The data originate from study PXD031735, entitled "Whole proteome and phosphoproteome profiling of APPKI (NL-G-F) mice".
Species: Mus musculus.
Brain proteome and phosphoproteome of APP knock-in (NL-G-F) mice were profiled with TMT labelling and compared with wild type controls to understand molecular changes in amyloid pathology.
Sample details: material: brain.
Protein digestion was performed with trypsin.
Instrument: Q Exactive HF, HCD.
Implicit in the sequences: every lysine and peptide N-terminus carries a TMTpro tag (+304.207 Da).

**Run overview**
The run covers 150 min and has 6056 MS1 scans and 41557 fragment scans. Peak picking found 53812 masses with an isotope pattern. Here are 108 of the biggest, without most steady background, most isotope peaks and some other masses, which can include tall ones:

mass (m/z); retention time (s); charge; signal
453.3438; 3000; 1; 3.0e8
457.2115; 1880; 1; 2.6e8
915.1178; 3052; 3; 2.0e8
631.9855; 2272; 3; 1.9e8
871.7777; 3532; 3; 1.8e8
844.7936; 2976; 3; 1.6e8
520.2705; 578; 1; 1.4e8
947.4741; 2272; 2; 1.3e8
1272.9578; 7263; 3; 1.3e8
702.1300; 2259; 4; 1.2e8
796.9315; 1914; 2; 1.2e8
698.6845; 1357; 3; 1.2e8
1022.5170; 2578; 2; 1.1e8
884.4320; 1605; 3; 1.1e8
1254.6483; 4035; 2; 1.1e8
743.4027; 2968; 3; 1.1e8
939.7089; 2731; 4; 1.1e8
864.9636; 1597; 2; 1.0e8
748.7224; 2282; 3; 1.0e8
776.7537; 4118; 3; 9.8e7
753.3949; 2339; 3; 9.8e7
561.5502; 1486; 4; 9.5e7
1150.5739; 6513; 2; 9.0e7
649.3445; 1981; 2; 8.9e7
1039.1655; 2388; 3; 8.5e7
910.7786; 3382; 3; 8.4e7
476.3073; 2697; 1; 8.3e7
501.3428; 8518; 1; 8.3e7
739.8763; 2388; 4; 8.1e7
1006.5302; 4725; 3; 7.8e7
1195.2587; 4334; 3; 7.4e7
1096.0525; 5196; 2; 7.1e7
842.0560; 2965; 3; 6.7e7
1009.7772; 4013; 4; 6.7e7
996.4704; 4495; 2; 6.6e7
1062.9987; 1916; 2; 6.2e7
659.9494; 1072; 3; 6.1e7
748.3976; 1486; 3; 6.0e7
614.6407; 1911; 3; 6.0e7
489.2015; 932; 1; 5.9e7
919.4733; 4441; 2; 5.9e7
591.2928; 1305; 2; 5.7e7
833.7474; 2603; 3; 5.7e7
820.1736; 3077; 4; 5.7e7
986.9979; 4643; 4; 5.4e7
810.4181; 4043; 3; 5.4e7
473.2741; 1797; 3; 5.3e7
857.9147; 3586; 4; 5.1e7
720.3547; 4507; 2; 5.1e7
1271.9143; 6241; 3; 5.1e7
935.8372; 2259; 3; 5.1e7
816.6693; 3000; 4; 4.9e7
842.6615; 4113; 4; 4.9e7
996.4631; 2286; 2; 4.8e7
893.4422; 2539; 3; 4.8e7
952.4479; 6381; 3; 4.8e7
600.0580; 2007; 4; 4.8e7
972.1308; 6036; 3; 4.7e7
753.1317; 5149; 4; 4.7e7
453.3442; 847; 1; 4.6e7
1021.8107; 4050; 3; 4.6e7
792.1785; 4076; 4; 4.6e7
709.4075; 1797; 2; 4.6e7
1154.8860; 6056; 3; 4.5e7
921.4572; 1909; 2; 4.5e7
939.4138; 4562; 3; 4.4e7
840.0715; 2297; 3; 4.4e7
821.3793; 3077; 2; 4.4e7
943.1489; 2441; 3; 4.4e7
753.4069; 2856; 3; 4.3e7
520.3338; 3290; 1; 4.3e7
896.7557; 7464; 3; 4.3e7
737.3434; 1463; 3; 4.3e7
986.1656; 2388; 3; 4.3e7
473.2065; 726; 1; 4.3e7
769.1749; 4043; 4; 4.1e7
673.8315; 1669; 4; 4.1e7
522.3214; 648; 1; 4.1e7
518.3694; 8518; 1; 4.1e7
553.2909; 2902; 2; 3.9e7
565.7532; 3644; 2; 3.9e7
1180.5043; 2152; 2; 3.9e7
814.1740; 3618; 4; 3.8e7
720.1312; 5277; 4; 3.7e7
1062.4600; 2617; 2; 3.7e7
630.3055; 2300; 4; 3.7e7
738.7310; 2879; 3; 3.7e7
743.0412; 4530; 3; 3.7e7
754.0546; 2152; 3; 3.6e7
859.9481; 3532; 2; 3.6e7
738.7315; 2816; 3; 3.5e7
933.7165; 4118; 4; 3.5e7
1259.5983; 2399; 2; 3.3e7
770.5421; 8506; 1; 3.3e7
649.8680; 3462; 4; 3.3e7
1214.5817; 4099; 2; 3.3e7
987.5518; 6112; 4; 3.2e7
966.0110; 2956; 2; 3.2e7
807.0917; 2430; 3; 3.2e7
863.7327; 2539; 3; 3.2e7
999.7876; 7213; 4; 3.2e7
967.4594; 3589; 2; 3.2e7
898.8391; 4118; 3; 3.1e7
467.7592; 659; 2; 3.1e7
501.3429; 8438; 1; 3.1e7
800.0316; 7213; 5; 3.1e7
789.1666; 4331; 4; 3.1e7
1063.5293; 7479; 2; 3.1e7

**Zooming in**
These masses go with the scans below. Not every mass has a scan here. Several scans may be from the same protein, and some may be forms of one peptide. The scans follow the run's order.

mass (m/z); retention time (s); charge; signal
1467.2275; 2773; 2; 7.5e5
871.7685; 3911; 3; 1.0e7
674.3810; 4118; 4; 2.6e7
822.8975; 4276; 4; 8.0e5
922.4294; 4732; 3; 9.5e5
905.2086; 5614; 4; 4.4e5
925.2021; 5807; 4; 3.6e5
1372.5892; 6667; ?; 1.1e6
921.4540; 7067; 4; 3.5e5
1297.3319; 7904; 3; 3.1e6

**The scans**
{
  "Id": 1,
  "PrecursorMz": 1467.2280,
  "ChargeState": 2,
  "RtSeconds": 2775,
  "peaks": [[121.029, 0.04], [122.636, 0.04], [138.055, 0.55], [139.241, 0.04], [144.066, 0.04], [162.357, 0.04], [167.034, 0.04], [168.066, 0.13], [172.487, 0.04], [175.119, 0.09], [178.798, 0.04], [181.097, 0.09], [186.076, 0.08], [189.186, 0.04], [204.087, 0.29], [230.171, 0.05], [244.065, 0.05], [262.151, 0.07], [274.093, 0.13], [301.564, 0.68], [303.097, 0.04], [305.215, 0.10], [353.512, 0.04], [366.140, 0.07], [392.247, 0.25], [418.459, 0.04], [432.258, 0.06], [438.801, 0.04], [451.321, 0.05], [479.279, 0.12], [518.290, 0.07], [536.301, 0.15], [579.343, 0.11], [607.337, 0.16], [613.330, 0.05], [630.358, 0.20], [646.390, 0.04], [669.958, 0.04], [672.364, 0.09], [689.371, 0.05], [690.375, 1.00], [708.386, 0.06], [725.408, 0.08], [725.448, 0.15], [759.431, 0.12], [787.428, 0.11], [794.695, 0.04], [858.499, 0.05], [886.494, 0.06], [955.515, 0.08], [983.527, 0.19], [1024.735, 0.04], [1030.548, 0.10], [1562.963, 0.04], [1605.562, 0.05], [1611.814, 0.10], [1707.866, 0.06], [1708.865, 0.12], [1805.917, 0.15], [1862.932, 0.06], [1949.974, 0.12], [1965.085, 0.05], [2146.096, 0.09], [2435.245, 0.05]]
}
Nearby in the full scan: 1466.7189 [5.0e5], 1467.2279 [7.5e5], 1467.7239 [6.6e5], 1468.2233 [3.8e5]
Candidates, best first: {"SSGATPVS[+79.9663]GPPPPSASSTPAGQPTAVSR at M+1": 0.65, "SSGAT[+79.9663]PVSGPPPPSASSTPAGQPTAVSR at M+1": 0.25, "other": 0.10}
The peaks do not settle the modification site.
Fragment ions for the first candidate: 175.119 = y1, 262.151 = y2, 305.215 = tag ion, 392.247 = b1, 432.258 = y4, 479.279 = b2, 518.290 = b3-H2O, 536.301 = b3, 579.343 = a4, 607.337 = b4, 613.330 = y6-NH3, 630.358 = y6, 690.375 = b5-H2O, 708.386 = b5, 787.428 = b6-H2O, 886.494 = b7-H2O, 983.527 = y10, 1030.548 = b9-H3PO4, 1707.866 = y18, 1708.865 = y18 13C

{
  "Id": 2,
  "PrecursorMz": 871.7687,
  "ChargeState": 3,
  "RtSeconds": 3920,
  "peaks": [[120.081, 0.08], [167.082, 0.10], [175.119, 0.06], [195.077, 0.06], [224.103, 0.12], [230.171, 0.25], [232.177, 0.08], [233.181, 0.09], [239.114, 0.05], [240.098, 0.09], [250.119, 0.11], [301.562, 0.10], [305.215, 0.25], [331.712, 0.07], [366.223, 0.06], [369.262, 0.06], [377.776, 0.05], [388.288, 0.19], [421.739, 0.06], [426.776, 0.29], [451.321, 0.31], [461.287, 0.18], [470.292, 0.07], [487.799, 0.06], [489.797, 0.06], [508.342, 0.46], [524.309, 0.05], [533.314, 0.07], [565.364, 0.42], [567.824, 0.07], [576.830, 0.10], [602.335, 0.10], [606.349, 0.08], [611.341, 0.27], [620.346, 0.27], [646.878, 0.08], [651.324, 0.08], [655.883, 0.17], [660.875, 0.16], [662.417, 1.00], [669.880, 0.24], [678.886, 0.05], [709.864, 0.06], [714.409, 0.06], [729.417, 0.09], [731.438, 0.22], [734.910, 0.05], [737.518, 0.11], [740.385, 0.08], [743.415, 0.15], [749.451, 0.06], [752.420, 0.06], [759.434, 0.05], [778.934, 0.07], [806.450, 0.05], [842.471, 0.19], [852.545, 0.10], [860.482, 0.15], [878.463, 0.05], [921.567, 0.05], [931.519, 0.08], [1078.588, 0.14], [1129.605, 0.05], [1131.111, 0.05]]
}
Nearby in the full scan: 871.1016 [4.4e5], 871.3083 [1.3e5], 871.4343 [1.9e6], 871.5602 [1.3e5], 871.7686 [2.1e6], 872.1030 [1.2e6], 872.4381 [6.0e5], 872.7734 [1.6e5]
Candidates, best first: {"KDS[+79.9663]GSSSVFAES[+79.9663]PGGK at M+1": 0.95}
Fragment ions: 120.081 = Imm-F, 305.215 = tag ion, 331.712 = y4++, 366.223 = y5-H3PO4++, 369.262 = b1++, 426.776 = b2++, 451.321 = y1, 461.287 = b3-H3PO4++, 489.797 = b4-H3PO4++, 508.342 = y2, 533.314 = b5-H3PO4++, 565.364 = y3, 576.830 = b6-H3PO4++, 620.346 = b7-H3PO4++, 662.417 = y4, 669.880 = b8-H3PO4++, 709.864 = b8-H2O++, 731.438 = y5-H3PO4, 737.518 = b1, 743.415 = b9-H3PO4++, 778.934 = b10-H3PO4++, 852.545 = b2, 860.482 = y6-H3PO4, 921.567 = b3-H3PO4, 931.519 = y7-H3PO4, 1078.588 = y8-H3PO4

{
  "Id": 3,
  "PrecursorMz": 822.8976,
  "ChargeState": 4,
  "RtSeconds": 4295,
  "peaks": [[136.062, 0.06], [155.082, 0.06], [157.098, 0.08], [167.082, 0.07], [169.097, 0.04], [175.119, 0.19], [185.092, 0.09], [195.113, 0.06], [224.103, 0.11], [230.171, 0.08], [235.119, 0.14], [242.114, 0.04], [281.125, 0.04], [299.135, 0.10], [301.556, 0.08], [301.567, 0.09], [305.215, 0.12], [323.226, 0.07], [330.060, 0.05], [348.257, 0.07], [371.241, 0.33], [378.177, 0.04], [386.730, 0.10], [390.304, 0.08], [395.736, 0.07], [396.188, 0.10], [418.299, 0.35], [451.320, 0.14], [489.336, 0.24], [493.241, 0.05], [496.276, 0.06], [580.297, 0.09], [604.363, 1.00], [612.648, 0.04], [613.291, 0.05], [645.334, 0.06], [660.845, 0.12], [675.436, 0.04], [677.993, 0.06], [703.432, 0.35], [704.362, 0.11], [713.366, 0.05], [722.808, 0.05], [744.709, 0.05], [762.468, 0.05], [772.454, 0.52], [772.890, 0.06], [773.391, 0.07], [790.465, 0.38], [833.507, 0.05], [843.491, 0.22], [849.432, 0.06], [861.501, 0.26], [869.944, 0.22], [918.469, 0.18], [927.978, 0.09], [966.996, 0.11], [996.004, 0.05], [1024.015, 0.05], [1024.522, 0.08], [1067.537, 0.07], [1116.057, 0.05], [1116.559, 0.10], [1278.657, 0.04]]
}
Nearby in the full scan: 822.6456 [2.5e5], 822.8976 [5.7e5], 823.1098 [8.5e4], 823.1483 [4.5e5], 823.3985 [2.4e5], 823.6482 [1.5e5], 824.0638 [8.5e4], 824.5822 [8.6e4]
Candidates, best first: {"LADVSAPS[+79.9663]GGPPPPHSPYSGPPSRGS[+79.9663]PVR at M+1": 0.40, "LADVSAPSGGPPPPHS[+79.9663]PYSGPPSRGS[+79.9663]PVR at M+1": 0.15, "LADVSAPS[+79.9663]GGPPPPHSPYSGPPS[+79.9663]RGSPVR at M+1": 0.10, "LADVSAPS[+79.9663]GGPPPPHS[+79.9663]PYSGPPSRGSPVR at M+1": 0.10, "other": 0.25}
The peaks do not settle the modification site.
Fragment ions for the first candidate: 155.082 = internal-GP, 157.098 = internal-SP-CO, 167.082 = internal-SP-H2O, 169.097 = internal-AP, 175.119 = y1, 185.092 = internal-SP, 195.113 = internal-PP, 224.103 = internal-SGP-H2O, 235.119 = internal-PH, 242.114 = internal-SGP, 305.215 = tag ion, 371.241 = y3, 390.304 = a1, 418.299 = b1, 489.336 = b2, 496.276 = y10-H3PO4++, 604.363 = b3, 675.436 = a4, 703.432 = b4, 713.366 = y14-H3PO4++, 762.468 = a5, 772.454 = b5-H2O, 790.465 = b5, 833.507 = a6, 843.491 = b6-H2O, 861.501 = b6

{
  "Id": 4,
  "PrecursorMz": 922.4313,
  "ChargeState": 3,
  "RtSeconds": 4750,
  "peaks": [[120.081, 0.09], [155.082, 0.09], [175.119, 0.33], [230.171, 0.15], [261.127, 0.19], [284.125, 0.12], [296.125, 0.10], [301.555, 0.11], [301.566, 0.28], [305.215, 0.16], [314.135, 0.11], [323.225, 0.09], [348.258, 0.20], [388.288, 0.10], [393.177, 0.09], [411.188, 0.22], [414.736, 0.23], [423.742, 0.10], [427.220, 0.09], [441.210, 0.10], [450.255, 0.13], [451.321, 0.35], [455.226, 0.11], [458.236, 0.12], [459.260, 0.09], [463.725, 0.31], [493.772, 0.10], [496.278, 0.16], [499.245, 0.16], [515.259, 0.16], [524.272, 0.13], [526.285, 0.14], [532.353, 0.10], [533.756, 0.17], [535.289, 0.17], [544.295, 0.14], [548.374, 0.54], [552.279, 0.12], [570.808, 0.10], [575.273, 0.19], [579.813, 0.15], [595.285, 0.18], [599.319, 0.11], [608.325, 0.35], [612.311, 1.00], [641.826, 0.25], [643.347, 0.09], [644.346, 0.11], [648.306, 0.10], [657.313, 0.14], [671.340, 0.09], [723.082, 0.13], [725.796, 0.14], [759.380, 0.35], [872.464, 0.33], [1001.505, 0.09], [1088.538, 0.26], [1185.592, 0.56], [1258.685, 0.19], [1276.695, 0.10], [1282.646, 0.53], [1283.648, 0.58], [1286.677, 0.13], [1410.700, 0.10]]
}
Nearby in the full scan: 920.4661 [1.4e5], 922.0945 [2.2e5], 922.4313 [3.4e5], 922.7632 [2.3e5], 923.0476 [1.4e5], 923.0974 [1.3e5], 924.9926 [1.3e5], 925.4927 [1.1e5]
Candidates, best first: {"ARSTGS[+79.9663]AS[+79.9663]TAGAPPSELFPGPGER at M+1": 0.20, "ARS[+79.9663]TGS[+79.9663]ASTAGAPPSELFPGPGER at M+1": 0.15, "ARSTGS[+79.9663]AST[+79.9663]AGAPPSELFPGPGER at M+1": 0.15, "ARS[+79.9663]TGSAS[+79.9663]TAGAPPSELFPGPGER at M+1": 0.10, "other": 0.40}
The peaks do not settle the modification site.
Fragment ions for the first candidate: 120.081 = Imm-F, 155.082 = internal-PG, 175.119 = y1, 284.125 = internal-PGE, 296.125 = internal-PSE-H2O, 305.215 = tag ion, 314.135 = internal-PSE, 348.258 = a1, 411.188 = internal-PPSE, 423.742 = b6-H3PO4++, 427.220 = internal-PSEL, 441.210 = y4-NH3, 458.236 = y4, 459.260 = b7-H3PO4++, 463.725 = b6-H2O++, 499.245 = b7-H2O++, 515.259 = y5, 524.272 = internal-PPSEL, 532.353 = b2, 595.285 = y6-NH3, 612.311 = y6, 641.826 = y12++, 657.313 = b11-H3PO4++, 671.340 = internal-PPSELF, 759.380 = y7, 872.464 = y8, 1001.505 = y9, 1088.538 = y10, 1185.592 = y11, 1282.646 = y12, 1283.648 = y12 13C, 1410.700 = y14

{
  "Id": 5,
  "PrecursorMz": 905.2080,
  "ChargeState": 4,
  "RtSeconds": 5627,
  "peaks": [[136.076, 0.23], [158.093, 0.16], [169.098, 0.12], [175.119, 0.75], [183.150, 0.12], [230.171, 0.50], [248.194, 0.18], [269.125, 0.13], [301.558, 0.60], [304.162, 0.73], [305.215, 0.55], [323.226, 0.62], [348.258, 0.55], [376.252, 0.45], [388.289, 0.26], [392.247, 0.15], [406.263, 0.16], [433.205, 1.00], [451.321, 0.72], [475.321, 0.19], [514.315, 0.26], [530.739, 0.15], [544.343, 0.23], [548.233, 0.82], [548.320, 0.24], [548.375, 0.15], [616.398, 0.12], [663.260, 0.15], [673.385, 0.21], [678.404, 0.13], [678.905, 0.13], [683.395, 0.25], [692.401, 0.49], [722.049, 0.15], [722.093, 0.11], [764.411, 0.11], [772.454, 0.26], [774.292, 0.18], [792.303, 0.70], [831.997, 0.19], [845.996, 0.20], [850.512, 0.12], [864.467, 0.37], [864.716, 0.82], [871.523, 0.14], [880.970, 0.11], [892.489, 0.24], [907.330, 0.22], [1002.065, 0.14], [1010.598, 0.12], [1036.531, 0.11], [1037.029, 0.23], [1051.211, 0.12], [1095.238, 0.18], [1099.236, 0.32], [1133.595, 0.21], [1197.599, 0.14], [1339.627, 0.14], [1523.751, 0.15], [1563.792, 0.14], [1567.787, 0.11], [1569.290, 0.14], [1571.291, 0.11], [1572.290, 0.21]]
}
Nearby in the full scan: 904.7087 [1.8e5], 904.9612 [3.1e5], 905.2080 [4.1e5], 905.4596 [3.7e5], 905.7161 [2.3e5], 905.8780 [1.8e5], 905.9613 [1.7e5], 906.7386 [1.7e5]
Candidates, best first: {"AVS[+79.9663]EVVRPASTPPIM[+15.9949]ASAIKDEDDEER at M+1": 0.99}
Fragment ions: 158.093 = y1-NH3, 169.098 = internal-PA, 175.119 = y1, 304.162 = y2, 305.215 = tag ion, 348.258 = a1, 376.252 = b1, 433.205 = y3, 475.321 = b2, 514.315 = b7-H3PO4++, 544.343 = b3-H3PO4, 548.233 = y4, 663.260 = y5, 673.385 = b4-H3PO4, 692.401 = b11-H3PO4++, 772.454 = b5-H3PO4, 774.292 = y6-H2O, 792.303 = y6, 845.996 = b14-H3PO4++, 871.523 = b6-H3PO4, 907.330 = y7, 1339.627 = y8, 1523.751 = y10, 1572.290 = y26-H3PO4++

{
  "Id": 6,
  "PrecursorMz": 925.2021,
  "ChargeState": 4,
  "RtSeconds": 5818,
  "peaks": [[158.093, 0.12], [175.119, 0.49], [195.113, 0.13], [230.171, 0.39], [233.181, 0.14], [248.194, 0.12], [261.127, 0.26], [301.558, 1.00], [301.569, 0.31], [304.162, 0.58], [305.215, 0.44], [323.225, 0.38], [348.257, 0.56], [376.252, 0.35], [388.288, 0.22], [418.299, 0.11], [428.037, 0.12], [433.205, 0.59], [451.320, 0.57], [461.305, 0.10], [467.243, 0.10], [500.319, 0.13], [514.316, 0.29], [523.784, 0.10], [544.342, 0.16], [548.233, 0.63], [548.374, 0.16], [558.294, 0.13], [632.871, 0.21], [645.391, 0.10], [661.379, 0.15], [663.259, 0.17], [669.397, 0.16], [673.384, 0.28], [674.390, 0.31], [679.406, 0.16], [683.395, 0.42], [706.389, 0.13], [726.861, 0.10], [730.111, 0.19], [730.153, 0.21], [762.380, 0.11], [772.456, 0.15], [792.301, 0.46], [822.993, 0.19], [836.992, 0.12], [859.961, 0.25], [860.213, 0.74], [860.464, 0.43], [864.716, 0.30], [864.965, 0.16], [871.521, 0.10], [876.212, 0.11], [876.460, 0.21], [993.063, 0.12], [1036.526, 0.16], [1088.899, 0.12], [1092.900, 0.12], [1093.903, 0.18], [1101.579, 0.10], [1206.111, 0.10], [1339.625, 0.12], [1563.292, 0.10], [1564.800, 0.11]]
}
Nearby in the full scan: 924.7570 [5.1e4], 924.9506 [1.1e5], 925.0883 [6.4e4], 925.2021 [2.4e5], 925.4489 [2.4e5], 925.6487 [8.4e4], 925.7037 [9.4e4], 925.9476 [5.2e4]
Candidates, best first: {"AVS[+79.9663]EVVRPAST[+79.9663]PPIM[+15.9949]ASAIKDEDDEER at M+1": 0.70, "AVS[+79.9663]EVVRPAS[+79.9663]TPPIM[+15.9949]ASAIKDEDDEER at M+1": 0.20, "AVS[+79.9663]EVVRPASTPPIM[+15.9949]AS[+79.9663]AIKDEDDEER at M+1": 0.10}
The peaks do not settle the modification site.
Fragment ions for the first candidate: 158.093 = y1-NH3, 175.119 = y1, 304.162 = y2, 305.215 = tag ion, 348.257 = a1, 376.252 = b1, 433.205 = y3, 514.316 = b7-H3PO4++, 544.342 = b3-H3PO4, 548.233 = y4, 663.259 = y5, 673.384 = b4-H3PO4, 674.390 = b4-H3PO4 13C, 726.861 = y9++, 762.380 = y10++, 772.456 = b5-H3PO4, 792.301 = y6, 871.521 = b6-H3PO4, 1339.625 = y8

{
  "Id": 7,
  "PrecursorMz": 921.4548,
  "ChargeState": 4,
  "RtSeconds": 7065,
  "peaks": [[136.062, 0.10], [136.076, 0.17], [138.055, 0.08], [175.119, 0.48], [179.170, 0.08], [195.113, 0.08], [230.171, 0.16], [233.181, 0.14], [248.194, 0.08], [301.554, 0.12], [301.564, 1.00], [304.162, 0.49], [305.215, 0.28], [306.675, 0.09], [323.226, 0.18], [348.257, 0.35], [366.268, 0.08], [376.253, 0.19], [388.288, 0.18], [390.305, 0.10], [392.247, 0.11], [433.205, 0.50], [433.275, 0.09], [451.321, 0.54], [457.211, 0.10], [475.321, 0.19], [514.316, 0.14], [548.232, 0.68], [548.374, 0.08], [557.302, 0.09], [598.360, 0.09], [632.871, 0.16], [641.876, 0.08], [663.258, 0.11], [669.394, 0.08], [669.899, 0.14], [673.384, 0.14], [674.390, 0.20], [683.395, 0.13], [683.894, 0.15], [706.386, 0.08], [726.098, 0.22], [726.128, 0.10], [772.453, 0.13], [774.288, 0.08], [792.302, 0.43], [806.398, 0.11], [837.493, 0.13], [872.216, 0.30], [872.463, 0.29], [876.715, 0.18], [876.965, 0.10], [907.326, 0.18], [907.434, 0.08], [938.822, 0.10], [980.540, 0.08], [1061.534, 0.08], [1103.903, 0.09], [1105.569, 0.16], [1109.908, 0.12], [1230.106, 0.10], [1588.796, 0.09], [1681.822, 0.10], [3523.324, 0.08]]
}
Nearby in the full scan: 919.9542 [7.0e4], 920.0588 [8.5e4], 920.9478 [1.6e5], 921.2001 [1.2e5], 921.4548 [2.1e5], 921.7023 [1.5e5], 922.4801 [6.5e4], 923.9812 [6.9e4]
Candidates, best first: {"AVS[+79.9663]EVVRPAST[+79.9663]PPIMASAIKDEDDEER at M+2": 0.95}
Fragment ions: 175.119 = y1, 304.162 = y2, 305.215 = tag ion, 348.257 = a1, 376.253 = b1, 433.205 = y3, 475.321 = b2, 514.316 = b7-H3PO4++, 548.232 = y4, 598.360 = b9-H3PO4++, 641.876 = b10-H3PO4++, 663.258 = y5, 673.384 = b4-H3PO4, 674.390 = b4-H3PO4 13C, 772.453 = b5-H3PO4, 774.288 = y6-H2O, 792.302 = y6, 907.326 = y7, 1681.822 = y12

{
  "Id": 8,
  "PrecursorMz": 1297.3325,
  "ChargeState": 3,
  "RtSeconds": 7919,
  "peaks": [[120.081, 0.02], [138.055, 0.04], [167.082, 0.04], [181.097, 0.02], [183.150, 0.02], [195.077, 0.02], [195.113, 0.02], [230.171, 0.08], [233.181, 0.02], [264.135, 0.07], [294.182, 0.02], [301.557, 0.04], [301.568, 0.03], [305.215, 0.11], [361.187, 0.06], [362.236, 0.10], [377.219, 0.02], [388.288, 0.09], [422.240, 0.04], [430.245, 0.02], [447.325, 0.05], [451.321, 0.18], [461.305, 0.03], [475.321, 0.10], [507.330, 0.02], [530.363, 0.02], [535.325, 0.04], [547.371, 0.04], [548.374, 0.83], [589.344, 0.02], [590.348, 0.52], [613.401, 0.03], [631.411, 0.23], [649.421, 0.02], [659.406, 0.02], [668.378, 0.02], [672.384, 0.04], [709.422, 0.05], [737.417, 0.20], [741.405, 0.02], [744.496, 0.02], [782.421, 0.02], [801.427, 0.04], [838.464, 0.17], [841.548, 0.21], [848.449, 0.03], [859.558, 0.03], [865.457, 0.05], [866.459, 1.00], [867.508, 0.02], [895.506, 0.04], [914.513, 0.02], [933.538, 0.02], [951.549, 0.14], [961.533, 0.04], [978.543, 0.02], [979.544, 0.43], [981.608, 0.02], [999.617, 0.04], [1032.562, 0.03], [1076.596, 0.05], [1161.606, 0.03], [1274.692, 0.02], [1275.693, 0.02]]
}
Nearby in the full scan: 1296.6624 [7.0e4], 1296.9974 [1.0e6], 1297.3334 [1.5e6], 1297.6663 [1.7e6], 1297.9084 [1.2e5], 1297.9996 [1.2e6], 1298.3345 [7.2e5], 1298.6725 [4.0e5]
Candidates, best first: {"GLDFEIPPPS[+79.9663]PPLNLHELSGPAEGT[+79.9663]PLTPK at M+1": 0.35, "GLDFEIPPPS[+79.9663]PPLNLHELSGPAEGTPLT[+79.9663]PK at M+1": 0.30, "GLDFEIPPPSPPLNLHELS[+79.9663]GPAEGT[+79.9663]PLTPK at M+1": 0.10, "GLDFEIPPPSPPLNLHELS[+79.9663]GPAEGTPLT[+79.9663]PK at M+1": 0.10, "other": 0.15}
The peaks do not settle the modification site.
Fragment ions for the first candidate: 120.081 = Imm-F, 195.113 = internal-PP, 305.215 = tag ion, 362.236 = b1, 422.240 = internal-PPLN, 447.325 = a2, 451.321 = y1, 475.321 = b2, 530.363 = y2-H2O, 535.325 = internal-PPLNL, 548.374 = y2, 590.348 = b3, 631.411 = y3-H2O, 649.421 = y3, 672.384 = internal-PPLNLH, 709.422 = a4, 737.417 = b4, 744.496 = y4-H2O, 838.464 = a5, 841.548 = y5-H2O, 848.449 = b5-H2O, 859.558 = y5, 866.459 = b5, 951.549 = a6, 961.533 = b6-H2O, 979.544 = b6, 999.617 = y7-H3PO4, 1076.596 = b7

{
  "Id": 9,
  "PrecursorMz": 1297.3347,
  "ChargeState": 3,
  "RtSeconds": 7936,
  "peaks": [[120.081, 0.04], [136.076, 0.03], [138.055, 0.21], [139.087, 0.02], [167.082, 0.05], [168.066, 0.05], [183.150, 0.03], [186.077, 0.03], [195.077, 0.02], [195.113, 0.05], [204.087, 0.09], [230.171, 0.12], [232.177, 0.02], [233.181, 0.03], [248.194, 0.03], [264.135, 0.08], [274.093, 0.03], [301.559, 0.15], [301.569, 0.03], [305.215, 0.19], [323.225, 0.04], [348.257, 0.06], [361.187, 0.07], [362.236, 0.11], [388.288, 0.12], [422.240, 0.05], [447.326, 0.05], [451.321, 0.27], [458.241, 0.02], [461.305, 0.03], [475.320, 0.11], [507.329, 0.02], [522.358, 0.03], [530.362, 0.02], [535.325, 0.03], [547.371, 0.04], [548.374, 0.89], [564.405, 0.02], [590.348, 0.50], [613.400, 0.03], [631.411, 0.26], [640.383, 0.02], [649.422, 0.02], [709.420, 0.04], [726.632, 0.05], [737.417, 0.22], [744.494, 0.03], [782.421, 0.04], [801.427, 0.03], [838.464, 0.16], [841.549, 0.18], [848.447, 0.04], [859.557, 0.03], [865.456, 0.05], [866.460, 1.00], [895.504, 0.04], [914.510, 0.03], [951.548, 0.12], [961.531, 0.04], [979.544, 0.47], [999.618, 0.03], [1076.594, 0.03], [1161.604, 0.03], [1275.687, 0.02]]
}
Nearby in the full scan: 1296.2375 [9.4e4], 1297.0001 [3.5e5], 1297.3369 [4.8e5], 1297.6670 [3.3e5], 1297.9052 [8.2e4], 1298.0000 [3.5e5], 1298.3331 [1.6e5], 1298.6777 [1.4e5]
Candidates, best first: {"GLDFEIPPPS[+79.9663]PPLNLHELSGPAEGTPLT[+79.9663]PK at M+1": 0.35, "GLDFEIPPPS[+79.9663]PPLNLHELSGPAEGT[+79.9663]PLTPK at M+1": 0.30, "GLDFEIPPPSPPLNLHELS[+79.9663]GPAEGTPLT[+79.9663]PK at M+1": 0.10, "GLDFEIPPPSPPLNLHELS[+79.9663]GPAEGT[+79.9663]PLTPK at M+1": 0.10, "other": 0.15}
The peaks do not settle the modification site.
Fragment ions for the first candidate: 120.081 = Imm-F, 195.113 = internal-PP, 305.215 = tag ion, 362.236 = b1, 422.240 = internal-PPLN, 447.326 = a2, 451.321 = y1, 475.320 = b2, 530.362 = y2-H2O, 535.325 = internal-PPLNL, 548.374 = y2, 590.348 = b3, 631.411 = y3-H3PO4, 709.420 = a4, 737.417 = b4, 744.494 = y4-H3PO4, 838.464 = a5, 841.549 = y5-H3PO4, 848.447 = b5-H2O, 866.460 = b5, 951.548 = a6, 961.531 = b6-H2O, 979.544 = b6, 999.618 = y7-H3PO4, 1076.594 = b7

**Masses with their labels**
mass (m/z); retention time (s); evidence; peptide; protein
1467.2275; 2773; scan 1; SSGATPVS[+79.9663]GPPPPSASSTPAGQPTAVSR at M+1 (site uncertain); Srcin1
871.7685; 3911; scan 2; KDS[+79.9663]GSSSVFAES[+79.9663]PGGK at M+1; Srcin1
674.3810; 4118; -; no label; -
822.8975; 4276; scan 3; LADVSAPS[+79.9663]GGPPPPHSPYSGPPSRGS[+79.9663]PVR at M+1 (only a guess); Srcin1, if the peptide is right
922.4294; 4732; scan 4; ARSTGS[+79.9663]AS[+79.9663]TAGAPPSELFPGPGER at M+1 (only a guess); Srcin1, if the peptide is right
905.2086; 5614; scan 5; AVS[+79.9663]EVVRPASTPPIM[+15.9949]ASAIKDEDDEER at M+1; Srcin1
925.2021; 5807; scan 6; AVS[+79.9663]EVVRPAST[+79.9663]PPIM[+15.9949]ASAIKDEDDEER at M+1 (site uncertain); Srcin1
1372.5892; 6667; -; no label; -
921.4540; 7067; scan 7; AVS[+79.9663]EVVRPAST[+79.9663]PPIMASAIKDEDDEER at M+2; Srcin1
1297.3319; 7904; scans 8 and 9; GLDFEIPPPS[+79.9663]PPLNLHELSGPAEGT[+79.9663]PLTPK at M+1 (site uncertain); Srcin1

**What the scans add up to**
- Scans 1, 2, 5, 6, 7, 8 and 9: 4 peptides of SRC kinase signaling inhibitor 1 (Srcin1, Q9QWI6). These scans cover residues 577-592, 687-714, 924-953 and 1125-1151 of its 1250 residues. Scans 3 and 4 may belong here too.